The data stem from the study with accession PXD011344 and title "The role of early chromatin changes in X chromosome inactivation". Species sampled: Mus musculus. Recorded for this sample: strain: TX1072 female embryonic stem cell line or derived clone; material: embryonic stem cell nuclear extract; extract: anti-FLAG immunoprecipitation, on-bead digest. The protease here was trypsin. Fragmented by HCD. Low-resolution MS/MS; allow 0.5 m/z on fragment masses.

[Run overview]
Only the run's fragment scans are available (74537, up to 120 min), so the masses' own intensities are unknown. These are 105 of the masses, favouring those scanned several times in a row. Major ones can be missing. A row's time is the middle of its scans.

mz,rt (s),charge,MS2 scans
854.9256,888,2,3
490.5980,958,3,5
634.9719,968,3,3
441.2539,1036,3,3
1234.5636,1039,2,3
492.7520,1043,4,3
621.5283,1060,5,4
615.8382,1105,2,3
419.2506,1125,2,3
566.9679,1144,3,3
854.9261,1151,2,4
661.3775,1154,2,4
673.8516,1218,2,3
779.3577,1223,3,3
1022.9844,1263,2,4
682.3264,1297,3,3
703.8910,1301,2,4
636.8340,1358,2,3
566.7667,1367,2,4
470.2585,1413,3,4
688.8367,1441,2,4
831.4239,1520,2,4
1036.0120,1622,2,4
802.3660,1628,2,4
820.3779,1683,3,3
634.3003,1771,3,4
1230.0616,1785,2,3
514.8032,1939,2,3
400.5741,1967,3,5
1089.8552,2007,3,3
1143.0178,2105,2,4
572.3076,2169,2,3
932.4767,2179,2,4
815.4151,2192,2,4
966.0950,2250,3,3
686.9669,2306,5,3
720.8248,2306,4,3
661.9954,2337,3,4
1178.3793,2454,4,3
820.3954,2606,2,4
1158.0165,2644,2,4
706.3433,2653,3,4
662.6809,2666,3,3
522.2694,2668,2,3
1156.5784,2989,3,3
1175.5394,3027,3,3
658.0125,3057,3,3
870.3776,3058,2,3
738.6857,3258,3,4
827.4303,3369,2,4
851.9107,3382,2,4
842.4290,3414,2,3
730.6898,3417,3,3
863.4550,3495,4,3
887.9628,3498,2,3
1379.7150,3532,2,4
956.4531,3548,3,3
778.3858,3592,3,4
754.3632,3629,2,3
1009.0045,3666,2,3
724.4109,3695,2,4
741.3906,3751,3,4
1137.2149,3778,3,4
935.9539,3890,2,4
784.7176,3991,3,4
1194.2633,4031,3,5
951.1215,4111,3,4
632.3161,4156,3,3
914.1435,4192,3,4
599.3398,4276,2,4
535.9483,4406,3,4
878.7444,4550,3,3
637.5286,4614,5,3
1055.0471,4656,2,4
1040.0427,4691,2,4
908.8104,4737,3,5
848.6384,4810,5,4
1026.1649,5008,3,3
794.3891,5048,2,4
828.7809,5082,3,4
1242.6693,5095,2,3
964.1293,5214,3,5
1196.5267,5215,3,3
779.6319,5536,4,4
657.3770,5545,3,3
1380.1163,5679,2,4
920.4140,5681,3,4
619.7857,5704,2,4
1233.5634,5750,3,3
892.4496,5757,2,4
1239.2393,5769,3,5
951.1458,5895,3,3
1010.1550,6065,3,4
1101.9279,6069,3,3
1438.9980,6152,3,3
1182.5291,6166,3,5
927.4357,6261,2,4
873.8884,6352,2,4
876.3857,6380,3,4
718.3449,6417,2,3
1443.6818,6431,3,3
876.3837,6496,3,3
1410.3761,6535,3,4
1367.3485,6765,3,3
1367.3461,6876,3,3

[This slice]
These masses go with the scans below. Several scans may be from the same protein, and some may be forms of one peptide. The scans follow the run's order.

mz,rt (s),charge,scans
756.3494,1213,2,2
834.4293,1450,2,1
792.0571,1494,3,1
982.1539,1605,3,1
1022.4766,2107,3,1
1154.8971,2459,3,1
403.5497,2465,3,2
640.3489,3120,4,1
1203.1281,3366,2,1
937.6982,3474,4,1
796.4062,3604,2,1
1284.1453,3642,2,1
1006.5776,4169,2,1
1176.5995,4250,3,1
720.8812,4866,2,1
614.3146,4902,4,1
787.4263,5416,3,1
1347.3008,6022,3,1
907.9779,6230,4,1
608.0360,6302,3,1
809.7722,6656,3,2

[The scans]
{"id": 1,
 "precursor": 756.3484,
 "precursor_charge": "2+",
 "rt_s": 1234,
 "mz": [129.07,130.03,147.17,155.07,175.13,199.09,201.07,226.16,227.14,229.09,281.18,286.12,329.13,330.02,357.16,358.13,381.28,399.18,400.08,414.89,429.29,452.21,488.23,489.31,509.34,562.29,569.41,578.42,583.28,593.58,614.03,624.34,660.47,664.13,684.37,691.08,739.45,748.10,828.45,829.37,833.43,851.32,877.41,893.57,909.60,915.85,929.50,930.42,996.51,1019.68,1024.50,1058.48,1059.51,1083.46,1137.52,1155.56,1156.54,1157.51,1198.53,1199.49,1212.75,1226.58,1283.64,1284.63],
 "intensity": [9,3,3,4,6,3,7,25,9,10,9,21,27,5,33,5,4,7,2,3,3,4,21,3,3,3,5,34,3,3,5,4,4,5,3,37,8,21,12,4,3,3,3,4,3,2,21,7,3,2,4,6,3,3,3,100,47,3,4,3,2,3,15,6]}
Best hit: MPGAPETAPGDGAGAGR
Estimated probability: 99%
Next best: none
From: a variant or close relative of Rho-associated protein kinase 2 (Rock2, P70336)
Peak identities:
| m/z | ion |
|---|---|
| 175.13 | y1 |
| 201.07 | a2 |
| 229.09 | b2 |
| 286.12 | b3 |
| 329.13 | a4 |
| 357.16 | b4 |
| 358.13 | b4+i |
| 414.89 | y10^2 |
| 488.23 | y6 |
| 489.31 | y6+i |
| 578.42 | y13^2 |
| 583.28 | b6 |
| 684.37 | b7 |
| 691.08 | y16^2 |
| 739.45 | y9-H2O |
| 748.10 | parent-NH3^2 |
| 828.45 | y10 |
| 829.37 | y10+i |
| 929.50 | y11 |
| 930.42 | y11+i |
| 996.51 | a11 |
| 1024.50 | b11 |
| 1058.48 | y12 |
| 1059.51 | y12+i |
| 1137.52 | y13-H2O |
| 1155.56 | y13 |
| 1156.54 | y13+i |
| 1226.58 | y14 |
| 1283.64 | y15 |
| 1284.63 | y15+i |

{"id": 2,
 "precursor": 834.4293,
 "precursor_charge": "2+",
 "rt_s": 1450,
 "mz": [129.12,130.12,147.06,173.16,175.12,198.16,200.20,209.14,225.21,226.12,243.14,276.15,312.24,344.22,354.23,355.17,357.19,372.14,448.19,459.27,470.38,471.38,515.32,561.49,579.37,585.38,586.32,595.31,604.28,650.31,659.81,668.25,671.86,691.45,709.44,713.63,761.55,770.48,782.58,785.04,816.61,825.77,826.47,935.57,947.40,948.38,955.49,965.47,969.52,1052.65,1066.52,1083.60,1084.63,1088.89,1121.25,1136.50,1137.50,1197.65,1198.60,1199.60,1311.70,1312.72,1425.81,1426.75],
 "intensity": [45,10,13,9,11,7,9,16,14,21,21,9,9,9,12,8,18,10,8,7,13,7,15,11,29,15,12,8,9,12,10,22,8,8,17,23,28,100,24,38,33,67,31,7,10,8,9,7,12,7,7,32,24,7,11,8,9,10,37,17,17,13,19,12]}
Best hit: NKNIDNFLNRYEK
Estimated probability: 99%
Next best: none
From: Rho-associated protein kinase 2 (Rock2, P70336)
Peak identities:
| m/z | ion |
|---|---|
| 129.12 | y1-H2O |
| 147.06 | y1 |
| 225.21 | b2-H2O |
| 226.12 | b2-NH3 |
| 243.14 | b2 |
| 276.15 | y2 |
| 357.19 | b3 |
| 470.38 | b4 |
| 585.38 | b5 |
| 595.31 | y4 |
| 691.45 | y5-H2O |
| 709.44 | y5 |
| 713.63 | y11^2 |
| 761.55 | b12^2 |
| 825.77 | parent-H2O^2 |
| 969.52 | y7 |
| 1066.52 | y8-NH3 |
| 1083.60 | y8 |
| 1084.63 | y8+i |
| 1198.60 | y9 |
| 1199.60 | y9+i |
| 1311.70 | y10 |
| 1312.72 | y10+i |
| 1425.81 | y11 |
| 1426.75 | y11+i |

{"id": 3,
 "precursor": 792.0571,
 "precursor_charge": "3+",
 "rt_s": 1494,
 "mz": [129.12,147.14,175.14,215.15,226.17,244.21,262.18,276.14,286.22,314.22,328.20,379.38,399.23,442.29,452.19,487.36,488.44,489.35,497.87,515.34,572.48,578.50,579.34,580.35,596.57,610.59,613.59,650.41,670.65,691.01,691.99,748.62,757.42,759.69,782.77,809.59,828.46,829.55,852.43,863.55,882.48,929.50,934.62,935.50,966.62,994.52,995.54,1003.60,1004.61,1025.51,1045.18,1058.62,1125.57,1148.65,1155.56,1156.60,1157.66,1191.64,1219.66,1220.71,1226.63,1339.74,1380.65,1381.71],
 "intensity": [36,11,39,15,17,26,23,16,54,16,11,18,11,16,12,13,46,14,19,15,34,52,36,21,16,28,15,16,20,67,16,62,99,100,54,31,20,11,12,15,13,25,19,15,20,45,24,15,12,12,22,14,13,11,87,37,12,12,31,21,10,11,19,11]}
Compared with scan 1, this peptide measures about 862.47 Da heavier. Shared peaks include that scan's y6, y10, y11, y12, y13, y13^2, y14 and y16^2. Shifted by that mass: scan 1's b3 to 1148.65 (b11 here), b4 to 1219.66 (b12 here).
Best hit: (+42.01)-SRPPPTGKMPGAPETAPGDGAGAGR
Estimated probability: 85%
Next best: none
From: a variant or close relative of Rho-associated protein kinase 2 (Rock2, P70336)
Peak identities:
| m/z | ion |
|---|---|
| 175.14 | y1 |
| 215.15 | y2-NH3 |
| 286.22 | b2 |
| 379.38 | y9^2 |
| 488.44 | y6 |
| 489.35 | y6+i |
| 497.87 | b9^2 |
| 572.48 | b17^3 |
| 578.50 | y13^2 |
| 610.59 | b12^2 |
| 691.01 | y16^2 |
| 757.42 | y9 |
| 809.59 | b16^2 |
| 828.46 | y10 |
| 829.55 | y10+i |
| 863.55 | b8 |
| 929.50 | y11 |
| 994.52 | b9 |
| 995.54 | b9+i |
| 1045.18 | y23^2 |
| 1058.62 | y12 |
| 1148.65 | b11 |
| 1155.56 | y13 |
| 1156.60 | y13+i |
| 1219.66 | b12 |
| 1220.71 | b12+i |
| 1226.63 | y14 |
| 1380.65 | y16 |
| 1381.71 | y16+i |

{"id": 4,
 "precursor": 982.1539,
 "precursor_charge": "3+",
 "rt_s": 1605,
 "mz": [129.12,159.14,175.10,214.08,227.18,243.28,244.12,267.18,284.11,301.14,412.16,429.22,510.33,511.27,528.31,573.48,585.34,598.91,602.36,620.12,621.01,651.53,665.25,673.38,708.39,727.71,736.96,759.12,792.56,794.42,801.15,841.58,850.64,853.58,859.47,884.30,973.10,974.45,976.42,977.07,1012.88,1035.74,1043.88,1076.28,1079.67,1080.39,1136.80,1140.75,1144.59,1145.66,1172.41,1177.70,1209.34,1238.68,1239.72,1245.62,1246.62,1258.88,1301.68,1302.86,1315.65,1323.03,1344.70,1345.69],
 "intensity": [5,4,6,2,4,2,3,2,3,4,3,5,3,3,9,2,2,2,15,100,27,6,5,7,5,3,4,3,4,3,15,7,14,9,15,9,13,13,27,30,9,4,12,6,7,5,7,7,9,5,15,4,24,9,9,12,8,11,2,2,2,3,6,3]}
Best hit: WNKVHELKEHNGQVTGIDWAPESNR
Estimated probability: 99%
Next best: none
From: Actin-related protein 2/3 complex subunit 1B (Arpc1b, Q9WV32)
Peak identities:
| m/z | ion |
|---|---|
| 175.10 | y1 |
| 284.11 | b2-NH3 |
| 301.14 | b2 |
| 412.16 | b3-NH3 |
| 429.22 | b3 |
| 510.33 | b4-H2O |
| 511.27 | b4-NH3 |
| 528.31 | b4 |
| 585.34 | y5-NH3 |
| 602.36 | y5 |
| 620.12 | b16^3 |
| 651.53 | b10^2 |
| 665.25 | b5 |
| 673.38 | y6 |
| 708.39 | b11^2 |
| 794.42 | b6 |
| 801.15 | b13^2 |
| 850.64 | b14^2 |
| 859.47 | y7 |
| 974.45 | y8 |
| 976.42 | parent-H2O^3 |
| 977.07 | b17-H2O^2 |
| 1035.74 | b8 |
| 1043.88 | b18^2 |
| 1076.28 | y19^2 |
| 1140.75 | y20^2 |
| 1144.59 | y10 |
| 1145.66 | y10+i |
| 1172.41 | b20^2 |
| 1209.34 | y21^2 |
| 1245.62 | y11 |
| 1246.62 | y11+i |
| 1258.88 | y22^2 |
| 1301.68 | b10 |
| 1302.86 | b10+i |
| 1344.70 | y12 |
| 1345.69 | y12+i |

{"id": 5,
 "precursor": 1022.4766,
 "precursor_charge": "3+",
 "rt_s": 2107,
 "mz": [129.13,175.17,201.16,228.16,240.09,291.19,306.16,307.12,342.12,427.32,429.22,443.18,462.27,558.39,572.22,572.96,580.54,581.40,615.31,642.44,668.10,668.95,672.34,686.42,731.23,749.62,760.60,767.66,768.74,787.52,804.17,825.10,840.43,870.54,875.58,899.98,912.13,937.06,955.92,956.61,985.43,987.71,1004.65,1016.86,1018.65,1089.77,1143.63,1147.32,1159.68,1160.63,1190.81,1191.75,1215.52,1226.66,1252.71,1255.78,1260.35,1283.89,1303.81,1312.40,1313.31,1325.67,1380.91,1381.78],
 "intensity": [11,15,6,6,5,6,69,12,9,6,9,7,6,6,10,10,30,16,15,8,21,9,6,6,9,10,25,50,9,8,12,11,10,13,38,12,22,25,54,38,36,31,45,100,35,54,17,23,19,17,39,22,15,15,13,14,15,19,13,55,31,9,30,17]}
Best hit: LSGGQGGESDGFSHTEGQPQRLPQPPDMR
Estimated probability: 99%
Next best: none
From: RNA-binding protein 33 (Rbm33, Q9CXK9)
Peak identities:
| m/z | ion |
|---|---|
| 175.17 | y1 |
| 201.16 | b2 |
| 240.09 | b3-H2O |
| 306.16 | y2 |
| 443.18 | b5 |
| 615.31 | y5 |
| 668.10 | y11^2 |
| 686.42 | b8 |
| 760.60 | y13^2 |
| 825.10 | y14^2 |
| 840.43 | y7 |
| 875.58 | y15^2 |
| 937.06 | y26^3 |
| 955.92 | y27^3 |
| 987.71 | y17^2 |
| 1016.86 | parent-H2O^3 |
| 1089.77 | y19^2 |
| 1147.32 | y20^2 |
| 1190.81 | y21^2 |
| 1283.89 | y23^2 |
| 1312.40 | y24^2 |
| 1380.91 | b27^2 |

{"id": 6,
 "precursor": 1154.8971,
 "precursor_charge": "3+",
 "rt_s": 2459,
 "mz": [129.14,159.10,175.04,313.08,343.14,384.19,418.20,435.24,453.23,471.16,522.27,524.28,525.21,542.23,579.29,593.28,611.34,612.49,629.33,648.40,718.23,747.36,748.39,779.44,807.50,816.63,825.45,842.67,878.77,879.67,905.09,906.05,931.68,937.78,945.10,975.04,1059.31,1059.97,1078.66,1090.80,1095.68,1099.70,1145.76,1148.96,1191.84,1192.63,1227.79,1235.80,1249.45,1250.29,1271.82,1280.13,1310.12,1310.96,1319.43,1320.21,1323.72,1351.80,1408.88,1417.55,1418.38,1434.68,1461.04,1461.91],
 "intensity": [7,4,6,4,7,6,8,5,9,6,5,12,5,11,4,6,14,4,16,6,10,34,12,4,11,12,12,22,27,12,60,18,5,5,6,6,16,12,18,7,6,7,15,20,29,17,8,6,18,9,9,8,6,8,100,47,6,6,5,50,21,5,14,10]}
Best hit: ASAGPSASPVPSAPSSPRPAAALPASESTDPASGSSNK picked at isotope +1
Estimated probability: 40%
Next best: none
From: Terminal nucleotidyltransferase 4B (Tent4b, Q68ED3), if the peptide is right
Peak identities:
| m/z | ion |
|---|---|
| 129.14 | y1-H2O |
| 159.10 | b2 |
| 384.19 | b5 |
| 418.20 | y4-NH3 |
| 435.24 | y4 |
| 453.23 | b6-H2O |
| 471.16 | b6 |
| 524.28 | b7-H2O |
| 525.21 | b7-H2O+i |
| 542.23 | b7 |
| 579.29 | y6 |
| 611.34 | b8-H2O |
| 612.49 | b8-H2O+i |
| 629.33 | b8 |
| 718.23 | y15^2 |
| 747.36 | y8 |
| 748.39 | y8+i |
| 807.50 | b10-H2O |
| 825.45 | b10 |
| 842.67 | b19-H2O^2 |
| 1059.31 | y34^3 |
| 1078.66 | y35^3 |
| 1099.70 | y23^2 |
| 1148.96 | parent-H2O^3 |
| 1191.84 | y25^2 |
| 1249.45 | y13-NH3 |
| 1310.12 | y28-H2O^2 |
| 1319.43 | y28^2 |
| 1323.72 | a16 |
| 1351.80 | b16 |
| 1417.55 | y30^2 |
| 1434.68 | y15 |
| 1461.04 | y31^2 |

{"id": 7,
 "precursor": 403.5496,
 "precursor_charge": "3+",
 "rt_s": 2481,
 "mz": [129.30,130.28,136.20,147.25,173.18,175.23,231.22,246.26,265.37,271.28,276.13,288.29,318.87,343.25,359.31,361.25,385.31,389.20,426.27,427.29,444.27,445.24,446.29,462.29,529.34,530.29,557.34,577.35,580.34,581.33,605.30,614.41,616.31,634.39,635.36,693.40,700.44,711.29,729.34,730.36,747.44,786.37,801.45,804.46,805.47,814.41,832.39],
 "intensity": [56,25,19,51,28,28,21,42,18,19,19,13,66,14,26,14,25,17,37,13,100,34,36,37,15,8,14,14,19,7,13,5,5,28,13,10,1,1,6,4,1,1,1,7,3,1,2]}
Best hit: EFKGLGDCLVK
Estimated probability: 99%
Next best: none
From: ADP/ATP translocase 2 (Slc25a5, P51881)
Peak identities:
| m/z | ion |
|---|---|
| 147.25 | y1 |
| 246.26 | y2 |
| 288.29 | b5^2 |
| 359.31 | y3 |
| 444.27 | y4-H2O or b4-H2O |
| 462.29 | y4 or b4 |
| 557.34 | b5-H2O |
| 577.35 | y5 |
| 614.41 | b6-H2O |
| 616.31 | y6-H2O |
| 634.39 | y6 |
| 635.36 | y6+i |
| 804.46 | y8 |
| 805.47 | y8+i |

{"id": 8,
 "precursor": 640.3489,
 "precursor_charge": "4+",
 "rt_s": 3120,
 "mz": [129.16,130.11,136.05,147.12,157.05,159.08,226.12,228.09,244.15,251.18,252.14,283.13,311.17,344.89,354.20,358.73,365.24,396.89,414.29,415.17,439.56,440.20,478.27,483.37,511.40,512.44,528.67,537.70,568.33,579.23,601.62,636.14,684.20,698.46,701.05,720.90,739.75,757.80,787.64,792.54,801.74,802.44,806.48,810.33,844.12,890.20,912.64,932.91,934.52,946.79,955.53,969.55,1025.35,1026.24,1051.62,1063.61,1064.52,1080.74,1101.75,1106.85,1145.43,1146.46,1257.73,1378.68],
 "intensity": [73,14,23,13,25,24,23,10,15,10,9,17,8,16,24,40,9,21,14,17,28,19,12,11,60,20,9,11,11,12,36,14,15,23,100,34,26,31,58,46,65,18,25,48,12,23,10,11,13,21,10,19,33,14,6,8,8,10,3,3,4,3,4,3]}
Best hit: GVPQQPQHLPVGPHMYPAIPPGIK
Estimated probability: 99%
Next best: none
From: RNA-binding protein 33 (Rbm33, Q9CXK9)
Peak identities:
| m/z | ion |
|---|---|
| 129.16 | a2 or y1-H2O |
| 136.05 | immonium Y |
| 147.12 | y1 |
| 157.05 | b2 |
| 159.08 | y3^2 |
| 226.12 | a3 |
| 354.20 | a4 |
| 365.24 | b4-NH3 |
| 396.89 | y8^2 |
| 414.29 | y4 |
| 478.27 | y9^2 |
| 511.40 | y5 |
| 512.44 | y5+i |
| 636.14 | parent-H2O^4 |
| 787.64 | y15^2 |
| 792.54 | y8 |
| 801.74 | y22^3 |
| 802.44 | b15^2 |
| 844.12 | y16^2 |
| 912.64 | y17^2 |
| 932.91 | b17^2 |
| 955.53 | y9 |
| 1025.35 | y19^2 |

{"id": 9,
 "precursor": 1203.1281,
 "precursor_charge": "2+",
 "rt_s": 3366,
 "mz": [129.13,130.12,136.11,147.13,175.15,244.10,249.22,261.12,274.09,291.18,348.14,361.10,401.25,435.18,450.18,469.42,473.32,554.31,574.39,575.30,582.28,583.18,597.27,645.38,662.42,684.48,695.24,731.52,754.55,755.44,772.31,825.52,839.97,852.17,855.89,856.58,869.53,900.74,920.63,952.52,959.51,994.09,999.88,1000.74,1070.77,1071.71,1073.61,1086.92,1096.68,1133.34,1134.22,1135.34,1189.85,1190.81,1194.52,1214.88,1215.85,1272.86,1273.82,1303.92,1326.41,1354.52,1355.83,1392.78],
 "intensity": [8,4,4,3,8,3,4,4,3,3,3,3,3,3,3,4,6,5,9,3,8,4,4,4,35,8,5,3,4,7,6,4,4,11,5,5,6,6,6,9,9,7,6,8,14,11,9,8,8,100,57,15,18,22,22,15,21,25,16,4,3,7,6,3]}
Best hit: IFSAYIKEVEERPAPTPWGSK
Estimated probability: 99%
Next best: none
From: Actin-related protein 2/3 complex subunit 1B (Arpc1b, Q9WV32)
Peak identities:
| m/z | ion |
|---|---|
| 129.13 | y1-H2O |
| 136.11 | immonium Y |
| 147.13 | y1 |
| 261.12 | b2 |
| 274.09 | y3-NH3 |
| 291.18 | y3 |
| 348.14 | b3 |
| 401.25 | b4-H2O |
| 554.31 | a5 |
| 574.39 | y5 |
| 575.30 | y5+i |
| 582.28 | b5 |
| 583.18 | b5+i |
| 695.24 | b6 |
| 754.55 | y7-H2O |
| 755.44 | y7-NH3 |
| 772.31 | y7 |
| 825.52 | y8-H2O |
| 952.52 | b8 |
| 994.09 | y17^2 |
| 1096.68 | y10 |

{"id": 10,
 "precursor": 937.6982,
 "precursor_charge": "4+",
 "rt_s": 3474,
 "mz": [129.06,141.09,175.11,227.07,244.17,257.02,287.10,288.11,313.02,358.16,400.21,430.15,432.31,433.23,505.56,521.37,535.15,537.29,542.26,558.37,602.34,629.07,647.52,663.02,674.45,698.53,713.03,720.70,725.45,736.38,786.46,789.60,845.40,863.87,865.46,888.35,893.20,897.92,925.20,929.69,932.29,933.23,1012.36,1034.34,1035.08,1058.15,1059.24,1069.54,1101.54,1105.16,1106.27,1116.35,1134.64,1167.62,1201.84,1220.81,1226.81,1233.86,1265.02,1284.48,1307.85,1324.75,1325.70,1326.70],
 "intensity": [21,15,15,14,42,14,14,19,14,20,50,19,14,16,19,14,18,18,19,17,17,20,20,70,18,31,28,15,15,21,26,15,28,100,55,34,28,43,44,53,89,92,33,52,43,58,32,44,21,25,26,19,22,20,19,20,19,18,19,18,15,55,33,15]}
Best hit: AAFGTQASDSGSTDSLQEKPMEIAPSAGFGGTLHPGAR picked at isotope +1
Estimated probability: 85%
Next best: none
From: Serine/threonine-protein kinase ULK1 (Ulk1, O70405)
Peak identities:
| m/z | ion |
|---|---|
| 175.11 | y1 |
| 400.21 | y4 |
| 430.15 | b5-H2O |
| 433.23 | y9^2 |
| 537.29 | y5 |
| 663.02 | y14^2 |
| 698.53 | y15^2 |
| 865.46 | y9 |
| 1012.36 | y10 |
| 1034.34 | y31^3 |
| 1058.15 | y32^3 |
| 1069.54 | y11 |
| 1167.62 | b23-H2O^2 |
| 1324.75 | y14 |
| 1325.70 | y14+i |

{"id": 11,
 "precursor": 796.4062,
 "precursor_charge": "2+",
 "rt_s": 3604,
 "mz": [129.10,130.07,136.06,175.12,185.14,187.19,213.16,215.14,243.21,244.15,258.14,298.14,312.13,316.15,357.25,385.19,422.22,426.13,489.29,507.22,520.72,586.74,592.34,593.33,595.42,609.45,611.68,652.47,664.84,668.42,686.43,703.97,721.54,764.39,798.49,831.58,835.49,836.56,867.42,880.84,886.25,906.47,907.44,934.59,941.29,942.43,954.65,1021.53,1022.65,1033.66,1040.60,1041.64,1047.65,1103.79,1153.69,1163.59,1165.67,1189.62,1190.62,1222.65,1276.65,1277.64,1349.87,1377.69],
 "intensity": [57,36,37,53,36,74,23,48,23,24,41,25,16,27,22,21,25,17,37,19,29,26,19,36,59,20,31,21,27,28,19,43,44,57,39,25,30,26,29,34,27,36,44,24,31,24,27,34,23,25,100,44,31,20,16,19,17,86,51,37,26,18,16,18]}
Best hit: TLTSPADAAGFLQGSR
Estimated probability: 99%
Next best: none
From: Serine/threonine-protein kinase ULK1 (Ulk1, O70405)
Peak identities:
| m/z | ion |
|---|---|
| 175.12 | y1 |
| 187.19 | a2 |
| 215.14 | b2 |
| 244.15 | y2-H2O |
| 298.14 | b3-H2O |
| 316.15 | b3 |
| 385.19 | b4-H2O |
| 595.42 | y12^2 |
| 668.42 | b7-H2O |
| 686.43 | b7 |
| 764.39 | y7 |
| 835.49 | y8 |
| 867.42 | b10-H2O |
| 906.47 | y9 |
| 1021.53 | y10 |
| 1022.65 | y10+i |
| 1189.62 | y12 |
| 1190.62 | y12+i |
| 1276.65 | y13 |
| 1277.64 | y13+i |
| 1377.69 | y14 |

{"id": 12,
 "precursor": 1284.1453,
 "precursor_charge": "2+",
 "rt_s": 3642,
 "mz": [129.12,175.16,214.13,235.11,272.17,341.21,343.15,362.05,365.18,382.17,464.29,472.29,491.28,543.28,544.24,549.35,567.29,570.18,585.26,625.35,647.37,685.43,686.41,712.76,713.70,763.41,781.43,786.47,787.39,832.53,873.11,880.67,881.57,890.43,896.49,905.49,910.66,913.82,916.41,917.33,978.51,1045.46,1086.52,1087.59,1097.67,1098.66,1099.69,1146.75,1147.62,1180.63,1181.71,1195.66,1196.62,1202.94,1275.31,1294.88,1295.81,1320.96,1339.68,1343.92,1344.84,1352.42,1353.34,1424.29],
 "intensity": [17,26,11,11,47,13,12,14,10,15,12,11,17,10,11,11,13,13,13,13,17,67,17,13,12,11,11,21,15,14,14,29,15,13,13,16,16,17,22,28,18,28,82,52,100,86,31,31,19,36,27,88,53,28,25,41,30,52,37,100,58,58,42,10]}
Best hit: GGGASSPAPVVFTVGSPPSGATPPQSTR picked at isotope +1
Estimated probability: 90%
Next best: none
From: Serine/threonine-protein kinase ULK1 (Ulk1, O70405)
Peak identities:
| m/z | ion |
|---|---|
| 175.16 | y1 |
| 491.28 | y4 |
| 567.29 | b8-H2O |
| 585.26 | b8 |
| 685.43 | y6 |
| 686.41 | y6+i |
| 763.41 | b10-H2O |
| 781.43 | b10 |
| 786.47 | y7 |
| 896.49 | y9-H2O |
| 1195.66 | y12 |
| 1196.62 | y12+i |
| 1339.68 | y14 |

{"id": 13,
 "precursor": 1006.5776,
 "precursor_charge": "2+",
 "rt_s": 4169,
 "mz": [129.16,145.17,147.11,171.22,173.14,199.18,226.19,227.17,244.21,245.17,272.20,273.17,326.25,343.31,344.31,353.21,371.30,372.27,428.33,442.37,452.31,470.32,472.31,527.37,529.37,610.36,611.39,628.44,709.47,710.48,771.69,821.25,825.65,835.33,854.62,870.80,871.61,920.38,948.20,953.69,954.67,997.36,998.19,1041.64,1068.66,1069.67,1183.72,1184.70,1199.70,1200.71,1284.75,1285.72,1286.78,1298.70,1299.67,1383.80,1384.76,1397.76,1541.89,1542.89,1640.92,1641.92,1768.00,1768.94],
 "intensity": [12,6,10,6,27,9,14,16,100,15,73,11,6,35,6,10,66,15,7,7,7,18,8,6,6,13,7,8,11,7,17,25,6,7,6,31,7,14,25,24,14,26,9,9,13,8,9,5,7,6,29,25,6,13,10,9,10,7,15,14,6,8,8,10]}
Best hit: TRLLVKNQDITTASVQPK
Estimated probability: 90%
Next best: none
From: RNA-binding protein 33 (Rbm33, Q9CXK9)
Peak identities:
| m/z | ion |
|---|---|
| 129.16 | y1-H2O |
| 147.11 | y1 |
| 226.19 | y2-H2O |
| 227.17 | y2-NH3 |
| 244.21 | y2 |
| 343.31 | a3 |
| 353.21 | b3-H2O |
| 371.30 | b3 |
| 372.27 | y3 |
| 771.69 | b14^2 |
| 825.65 | b7 |
| 953.69 | b8 |
| 954.67 | b8+i |
| 1041.64 | y10-H2O |
| 1068.66 | b9 |
| 1069.67 | b9+i |
| 1284.75 | y12-NH3 |
| 1285.72 | y12-NH3+i |
| 1383.80 | b12 |
| 1541.89 | b14 |
| 1542.89 | b14+i |
| 1640.92 | b15 |
| 1641.92 | y15 |
| 1768.94 | b16 |

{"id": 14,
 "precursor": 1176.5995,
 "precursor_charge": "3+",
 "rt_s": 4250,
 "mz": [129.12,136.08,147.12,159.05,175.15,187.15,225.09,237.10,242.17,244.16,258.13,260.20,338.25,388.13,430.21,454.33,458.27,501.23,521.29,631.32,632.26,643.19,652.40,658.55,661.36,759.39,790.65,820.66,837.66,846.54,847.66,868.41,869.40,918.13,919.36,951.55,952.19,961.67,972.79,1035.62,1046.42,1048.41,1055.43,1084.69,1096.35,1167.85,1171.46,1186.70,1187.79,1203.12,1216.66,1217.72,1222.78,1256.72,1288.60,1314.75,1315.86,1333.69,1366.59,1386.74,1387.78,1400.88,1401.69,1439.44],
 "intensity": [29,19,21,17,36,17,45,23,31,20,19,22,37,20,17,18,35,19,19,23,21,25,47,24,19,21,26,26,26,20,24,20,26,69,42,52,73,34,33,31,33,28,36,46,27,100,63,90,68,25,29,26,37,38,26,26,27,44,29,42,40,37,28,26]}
Best hit: SHLSNLPNYAAFQHIPFQAHGLPEVSVDSPVR
Estimated probability: 90%
Next best: none
From: USP6 N-terminal-like protein (Usp6nl, Q80XC3)
Peak identities:
| m/z | ion |
|---|---|
| 136.08 | immonium Y |
| 175.15 | y1 |
| 225.09 | b2 |
| 338.25 | b3 |
| 458.27 | y4 |
| 521.29 | b5-H2O |
| 652.40 | b6 |
| 658.55 | b12^2 |
| 759.39 | y7 |
| 846.54 | b8-NH3 |
| 847.66 | b15^2 |
| 869.40 | y16^2 |
| 918.13 | y17^2 |
| 1035.62 | y28^3 |
| 1084.69 | y10 |
| 1222.78 | b22^2 |

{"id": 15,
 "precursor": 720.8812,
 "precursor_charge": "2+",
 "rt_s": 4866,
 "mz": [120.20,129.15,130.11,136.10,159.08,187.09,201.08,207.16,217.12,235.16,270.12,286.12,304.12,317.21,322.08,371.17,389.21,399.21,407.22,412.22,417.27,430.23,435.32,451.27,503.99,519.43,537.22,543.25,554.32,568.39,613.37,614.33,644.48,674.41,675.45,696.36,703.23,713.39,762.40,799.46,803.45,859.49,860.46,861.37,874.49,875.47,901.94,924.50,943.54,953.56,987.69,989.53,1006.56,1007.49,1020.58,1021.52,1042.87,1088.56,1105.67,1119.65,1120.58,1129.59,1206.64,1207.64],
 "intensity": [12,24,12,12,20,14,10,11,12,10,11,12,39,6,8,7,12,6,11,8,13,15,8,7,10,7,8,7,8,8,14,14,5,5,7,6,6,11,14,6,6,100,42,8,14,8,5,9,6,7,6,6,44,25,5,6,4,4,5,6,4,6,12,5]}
Best hit: FSSIFPSLNMAVK
Estimated probability: 99%
Next best: none
From: Bridging integrator 3 (Bin3, Q9JI08)
Peak identities:
| m/z | ion |
|---|---|
| 129.15 | y1-H2O |
| 207.16 | a2 |
| 217.12 | b2-H2O |
| 235.16 | b2 |
| 304.12 | b3-H2O |
| 317.21 | y3 |
| 322.08 | b3 |
| 407.22 | a4 |
| 417.27 | b4-H2O |
| 430.23 | y4-H2O or y8^2 |
| 435.32 | b4 |
| 503.99 | y9^2 |
| 554.32 | a5 |
| 675.45 | y6 |
| 762.40 | y7 |
| 859.49 | y8 |
| 860.46 | y8+i |
| 989.53 | y9-NH3 |
| 1006.56 | y9 |
| 1007.49 | y9+i |
| 1119.65 | y10 |
| 1120.58 | y10+i |
| 1206.64 | y11 |
| 1207.64 | y11+i |

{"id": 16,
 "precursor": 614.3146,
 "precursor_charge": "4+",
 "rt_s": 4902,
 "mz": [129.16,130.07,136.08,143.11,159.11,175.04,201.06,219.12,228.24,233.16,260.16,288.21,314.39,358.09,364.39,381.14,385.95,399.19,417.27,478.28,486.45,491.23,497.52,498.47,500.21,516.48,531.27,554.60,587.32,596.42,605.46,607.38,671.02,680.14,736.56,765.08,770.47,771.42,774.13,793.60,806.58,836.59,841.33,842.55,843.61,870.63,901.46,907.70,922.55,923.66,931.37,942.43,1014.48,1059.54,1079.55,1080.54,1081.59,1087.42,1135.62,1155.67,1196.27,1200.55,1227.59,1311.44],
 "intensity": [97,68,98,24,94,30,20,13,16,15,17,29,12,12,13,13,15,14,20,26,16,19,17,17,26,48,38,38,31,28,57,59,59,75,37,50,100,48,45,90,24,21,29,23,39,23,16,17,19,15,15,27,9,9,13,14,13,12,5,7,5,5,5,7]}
Best hit: KFAVEEGDHLTMLNVYEAFIK
Estimated probability: 99%
Next best: none
From: Probable ATP-dependent RNA helicase DHX35 (Dhx35, A2ACQ1)
Peak identities:
| m/z | ion |
|---|---|
| 129.16 | y1-H2O |
| 136.08 | immonium Y |
| 260.16 | y2 |
| 288.21 | b5^2 |
| 381.14 | b7^2 |
| 385.95 | y6^2 |
| 478.28 | y4 |
| 605.46 | b11-H2O^2 or y10-H2O^2 |
| 607.38 | y5 |
| 680.14 | b12^2 |
| 736.56 | b13^2 |
| 770.47 | y6 |
| 771.42 | y6+i |
| 793.60 | b14^2 |
| 1079.55 | y9-NH3 |

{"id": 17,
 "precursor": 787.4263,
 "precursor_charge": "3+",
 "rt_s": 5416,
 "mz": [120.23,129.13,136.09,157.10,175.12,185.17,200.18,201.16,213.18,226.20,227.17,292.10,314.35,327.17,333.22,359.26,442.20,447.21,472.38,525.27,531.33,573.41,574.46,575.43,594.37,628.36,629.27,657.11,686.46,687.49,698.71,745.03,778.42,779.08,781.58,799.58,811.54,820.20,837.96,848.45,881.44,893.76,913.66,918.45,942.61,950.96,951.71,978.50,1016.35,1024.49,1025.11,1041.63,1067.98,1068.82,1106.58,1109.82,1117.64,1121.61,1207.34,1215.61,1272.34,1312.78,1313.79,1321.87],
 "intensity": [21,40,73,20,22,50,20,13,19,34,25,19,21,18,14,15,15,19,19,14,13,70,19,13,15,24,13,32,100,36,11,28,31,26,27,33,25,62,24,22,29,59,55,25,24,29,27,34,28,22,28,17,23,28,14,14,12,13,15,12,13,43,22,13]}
Best hit: AGPSFDFPKTPSSQNLLTLLAR
Estimated probability: 99%
Next best: none
From: Serine/threonine-protein kinase ULK1 (Ulk1, O70405)
Peak identities:
| m/z | ion |
|---|---|
| 120.23 | immonium F |
| 129.13 | b2 |
| 157.10 | y1-H2O or b4^2 |
| 175.12 | y1 |
| 226.20 | b3 |
| 359.26 | y3 |
| 442.20 | b5-H2O |
| 472.38 | y4 |
| 573.41 | y5 |
| 574.46 | y5+i |
| 657.11 | y12^2 |
| 686.46 | y6 |
| 687.49 | y6+i |
| 745.03 | y20^3 |
| 799.58 | y7 |
| 820.20 | y15^2 |
| 837.96 | b16^2 |
| 893.76 | y16^2 |
| 913.66 | y8 |
| 950.96 | y17^2 |
| 1024.49 | y18^2 |
| 1041.63 | y9 |
| 1067.98 | y19^2 |
| 1215.61 | y11 or b12-NH3 |
| 1312.78 | y12 |
| 1313.79 | y12+i |

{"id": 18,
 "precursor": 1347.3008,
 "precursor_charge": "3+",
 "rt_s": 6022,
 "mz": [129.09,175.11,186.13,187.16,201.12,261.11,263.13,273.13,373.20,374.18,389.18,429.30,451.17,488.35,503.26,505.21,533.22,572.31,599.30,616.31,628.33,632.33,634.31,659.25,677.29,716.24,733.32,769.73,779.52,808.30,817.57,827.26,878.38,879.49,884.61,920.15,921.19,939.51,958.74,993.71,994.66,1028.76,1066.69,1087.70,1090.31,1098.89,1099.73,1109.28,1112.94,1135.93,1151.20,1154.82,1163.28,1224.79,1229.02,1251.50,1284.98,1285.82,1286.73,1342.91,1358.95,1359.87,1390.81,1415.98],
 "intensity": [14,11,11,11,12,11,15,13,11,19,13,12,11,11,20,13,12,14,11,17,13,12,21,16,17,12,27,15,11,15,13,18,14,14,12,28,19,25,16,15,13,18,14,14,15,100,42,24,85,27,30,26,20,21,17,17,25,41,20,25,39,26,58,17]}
Best hit: TSGQMEVYDAELFNMQPLFADDAIEREPPLENQNK
Estimated probability: 99%
Next best: none
From: a variant or close relative of DNA-directed RNA polymerase I subunit RPA49 (Polr1e, Q8K202)
Peak identities:
| m/z | ion |
|---|---|
| 129.09 | y1-H2O |
| 261.11 | y2 |
| 373.20 | y6^2 |
| 374.18 | b4 |
| 389.18 | y3 |
| 503.26 | y4 |
| 505.21 | b5 |
| 616.31 | b6-H2O |
| 632.33 | y5 |
| 634.31 | b6 |
| 733.32 | b7 |
| 878.38 | b8-H2O |
| 884.61 | y15^2 |
| 920.15 | y16^2 |
| 939.51 | y8 |
| 993.71 | y17^2 |
| 1098.89 | y19^2 |
| 1224.79 | y10 |
| 1284.98 | y33^3 or y22^2 |
| 1358.95 | y23^2 |

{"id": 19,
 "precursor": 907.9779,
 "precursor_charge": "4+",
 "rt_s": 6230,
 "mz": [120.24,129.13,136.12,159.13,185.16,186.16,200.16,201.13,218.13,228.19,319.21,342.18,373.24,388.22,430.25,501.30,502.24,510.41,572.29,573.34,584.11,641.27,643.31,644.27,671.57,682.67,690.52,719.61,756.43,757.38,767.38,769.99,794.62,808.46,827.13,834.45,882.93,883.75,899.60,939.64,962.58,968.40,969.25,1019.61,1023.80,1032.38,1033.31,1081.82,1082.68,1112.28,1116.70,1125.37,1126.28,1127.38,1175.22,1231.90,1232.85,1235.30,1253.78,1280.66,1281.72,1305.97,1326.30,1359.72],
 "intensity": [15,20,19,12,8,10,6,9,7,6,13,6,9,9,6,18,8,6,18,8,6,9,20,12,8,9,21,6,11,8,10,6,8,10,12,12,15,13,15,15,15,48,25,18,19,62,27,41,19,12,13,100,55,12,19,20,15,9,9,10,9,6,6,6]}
Best hit: SDGIKGLYQGFNVSVQGIIIYRAAYFGIYDTAK picked at isotope +1
Estimated probability: 85%
Next best: SDGIKGLYQGFNVSVQ(+0.98)GIIIYRAAYFGIYDTAK (confidence 5%)
From: ADP/ATP translocase 2 (Slc25a5, P51881)
Peak identities, taking the likeliest candidate:
| m/z | ion |
|---|---|
| 120.24 | immonium F |
| 129.13 | y1-H2O |
| 136.12 | immonium Y |
| 185.16 | b2-H2O |
| 200.16 | y2-H2O |
| 201.13 | y2-NH3 |
| 218.13 | y2 |
| 319.21 | y3 |
| 373.24 | b4 |
| 501.30 | b5 |
| 510.41 | b10^2 |
| 584.11 | b11^2 |
| 641.27 | b12^2 |
| 671.57 | b7 |
| 690.52 | b13^2 |
| 767.38 | y7 |
| 769.99 | y13^2 |
| 834.45 | b8 |
| 939.64 | y16^2 |
| 962.58 | b9 |
| 968.40 | y17^2 |
| 1019.61 | b10 |
| 1032.38 | y18^2 |
| 1081.82 | y19^2 |
| 1125.37 | y20^2 |
| 1231.90 | y22^2 or b23-H2O^2 |
| 1280.66 | b12 |
| 1281.72 | b12+i |

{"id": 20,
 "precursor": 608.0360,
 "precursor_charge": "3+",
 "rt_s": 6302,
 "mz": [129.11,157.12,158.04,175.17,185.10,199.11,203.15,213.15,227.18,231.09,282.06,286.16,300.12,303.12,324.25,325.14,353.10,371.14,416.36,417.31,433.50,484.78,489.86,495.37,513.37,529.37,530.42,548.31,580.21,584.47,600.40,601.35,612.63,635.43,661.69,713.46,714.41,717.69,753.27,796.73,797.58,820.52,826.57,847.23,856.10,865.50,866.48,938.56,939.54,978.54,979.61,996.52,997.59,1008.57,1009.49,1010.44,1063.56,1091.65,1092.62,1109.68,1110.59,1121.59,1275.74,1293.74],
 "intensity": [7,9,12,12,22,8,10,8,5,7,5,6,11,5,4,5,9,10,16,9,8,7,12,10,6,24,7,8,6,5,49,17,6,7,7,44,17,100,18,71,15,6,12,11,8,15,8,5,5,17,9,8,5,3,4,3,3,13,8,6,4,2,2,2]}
Best hit: ETSAPLRQLLLALLQR
Estimated probability: 99%
Next best: none
From: Serine/threonine-protein kinase ULK1 (Ulk1, O70405)
Peak identities:
| m/z | ion |
|---|---|
| 157.12 | y1-H2O |
| 158.04 | y1-NH3 |
| 175.17 | y1 |
| 203.15 | a2 |
| 213.15 | b2-H2O |
| 231.09 | b2 |
| 286.16 | y2-NH3 |
| 300.12 | b3-H2O |
| 303.12 | y2 |
| 371.14 | b4-H2O |
| 416.36 | y3 |
| 489.86 | b9-H2O^2 |
| 529.37 | y4 |
| 530.42 | y4+i |
| 600.40 | y5 |
| 601.35 | y5+i |
| 612.63 | y10^2 |
| 713.46 | y6 |
| 714.41 | y6+i |
| 717.69 | y12^2 |
| 753.27 | y13^2 |
| 796.73 | y14^2 |
| 826.57 | y7 |
| 847.23 | y15^2 |
| 865.50 | b8-H2O |
| 978.54 | b9-H2O |
| 979.61 | b9-H2O+i |
| 996.52 | b9 |
| 997.59 | b9+i |
| 1091.65 | b10-H2O |
| 1109.68 | b10 |
| 1110.59 | b10+i |
| 1275.74 | b12-H2O |
| 1293.74 | b12 |

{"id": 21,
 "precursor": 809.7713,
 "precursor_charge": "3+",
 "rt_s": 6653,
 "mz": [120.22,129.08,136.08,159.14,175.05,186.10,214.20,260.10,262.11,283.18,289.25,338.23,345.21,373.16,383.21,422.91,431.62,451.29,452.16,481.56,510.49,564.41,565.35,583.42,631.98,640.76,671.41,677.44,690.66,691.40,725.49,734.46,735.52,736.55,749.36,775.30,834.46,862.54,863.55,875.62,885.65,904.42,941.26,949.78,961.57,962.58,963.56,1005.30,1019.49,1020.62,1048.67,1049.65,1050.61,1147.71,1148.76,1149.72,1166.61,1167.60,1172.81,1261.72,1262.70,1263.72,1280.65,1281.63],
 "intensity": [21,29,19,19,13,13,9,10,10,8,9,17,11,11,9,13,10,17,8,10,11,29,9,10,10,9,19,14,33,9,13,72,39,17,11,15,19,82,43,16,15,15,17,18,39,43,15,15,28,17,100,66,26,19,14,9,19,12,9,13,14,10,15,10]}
Best hit: SDGIKGLYQGFNVSVQGIIIYR
Estimated probability: 99%
Next best: none
From: ADP/ATP translocase 2 (Slc25a5, P51881)
Peak identities:
| m/z | ion |
|---|---|
| 120.22 | immonium F |
| 136.08 | immonium Y |
| 175.05 | y1 or a2 |
| 260.10 | b3 |
| 338.23 | y2 |
| 345.21 | a4 |
| 373.16 | b4 |
| 451.29 | y3 |
| 510.49 | b10^2 |
| 564.41 | y4 |
| 565.35 | y4+i |
| 640.76 | b12^2 |
| 671.41 | b7 |
| 677.44 | y5 |
| 690.66 | b13^2 |
| 734.46 | y6 |
| 735.52 | y6+i |
| 834.46 | b8 |
| 862.54 | y7 |
| 863.55 | y7+i |
| 961.57 | y8 |
| 962.58 | b9 |
| 963.56 | b9+i |
| 1019.49 | b10 |
| 1020.62 | b10+i |
| 1048.67 | y9 |
| 1049.65 | y9+i |
| 1147.71 | y10 |
| 1148.76 | y10+i |
| 1166.61 | b11 |
| 1167.60 | b11+i |
| 1261.72 | y11 |
| 1280.65 | b12 |
| 1281.63 | b12+i |

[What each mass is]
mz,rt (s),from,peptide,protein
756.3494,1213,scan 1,MPGAPETAPGDGAGAGR,a variant or close relative of Rock2
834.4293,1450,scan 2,NKNIDNFLNRYEK,Rock2
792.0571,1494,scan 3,(+42.01)-SRPPPTGKMPGAPETAPGDGAGAGR,a variant or close relative of Rock2
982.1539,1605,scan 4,WNKVHELKEHNGQVTGIDWAPESNR,Arpc1b
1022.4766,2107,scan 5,LSGGQGGESDGFSHTEGQPQRLPQPPDMR,Rbm33
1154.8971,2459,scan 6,ASAGPSASPVPSAPSSPRPAAALPASESTDPASGSSNK picked at isotope +1 (only a guess),"Tent4b, if the peptide is right"
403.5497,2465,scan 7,EFKGLGDCLVK,Slc25a5
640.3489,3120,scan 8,GVPQQPQHLPVGPHMYPAIPPGIK,Rbm33
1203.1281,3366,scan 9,IFSAYIKEVEERPAPTPWGSK,Arpc1b
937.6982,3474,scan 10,AAFGTQASDSGSTDSLQEKPMEIAPSAGFGGTLHPGAR picked at isotope +1,Ulk1
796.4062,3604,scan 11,TLTSPADAAGFLQGSR,Ulk1
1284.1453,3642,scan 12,GGGASSPAPVVFTVGSPPSGATPPQSTR picked at isotope +1,Ulk1
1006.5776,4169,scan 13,TRLLVKNQDITTASVQPK,Rbm33
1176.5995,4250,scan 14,SHLSNLPNYAAFQHIPFQAHGLPEVSVDSPVR,Usp6nl
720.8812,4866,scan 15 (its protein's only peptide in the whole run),FSSIFPSLNMAVK,Bin3 (rests on one peptide)
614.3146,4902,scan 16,KFAVEEGDHLTMLNVYEAFIK,Dhx35
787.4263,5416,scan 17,AGPSFDFPKTPSSQNLLTLLAR,Ulk1
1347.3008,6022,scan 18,TSGQMEVYDAELFNMQPLFADDAIEREPPLENQNK,a variant or close relative of Polr1e
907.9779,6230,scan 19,SDGIKGLYQGFNVSVQGIIIYRAAYFGIYDTAK picked at isotope +1 (modification uncertain),Slc25a5
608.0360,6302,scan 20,ETSAPLRQLLLALLQR,Ulk1
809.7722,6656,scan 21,SDGIKGLYQGFNVSVQGIIIYR,Slc25a5

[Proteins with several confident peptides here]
- Scans 1, 2 and 3: 3 peptides of Rho-associated protein kinase 2 (Rock2, P70336) or of its close relatives.
- Scans 4 and 9: 2 peptides of Actin-related protein 2/3 complex subunit 1B (Arpc1b, Q9WV32). These scans cover residues 42-66 and 168-188 of its 372 residues.
- Scans 5, 8 and 13: 3 peptides of RNA-binding protein 33 (Rbm33, Q9CXK9). These scans cover residues 940-957, 1050-1078 and 1090-1113 of its 1231 residues.
- Scans 7, 19 and 21: 3 peptides of ADP/ATP translocase 2 (Slc25a5, P51881). These scans cover residues 153-163 and 167-199 of its 298 residues.
- Scans 10, 11, 12, 17 and 20: 5 peptides of Serine/threonine-protein kinase ULK1 (Ulk1, O70405). These scans cover residues 246-261, 327-342, 626-647 and 704-769 of its 1051 residues.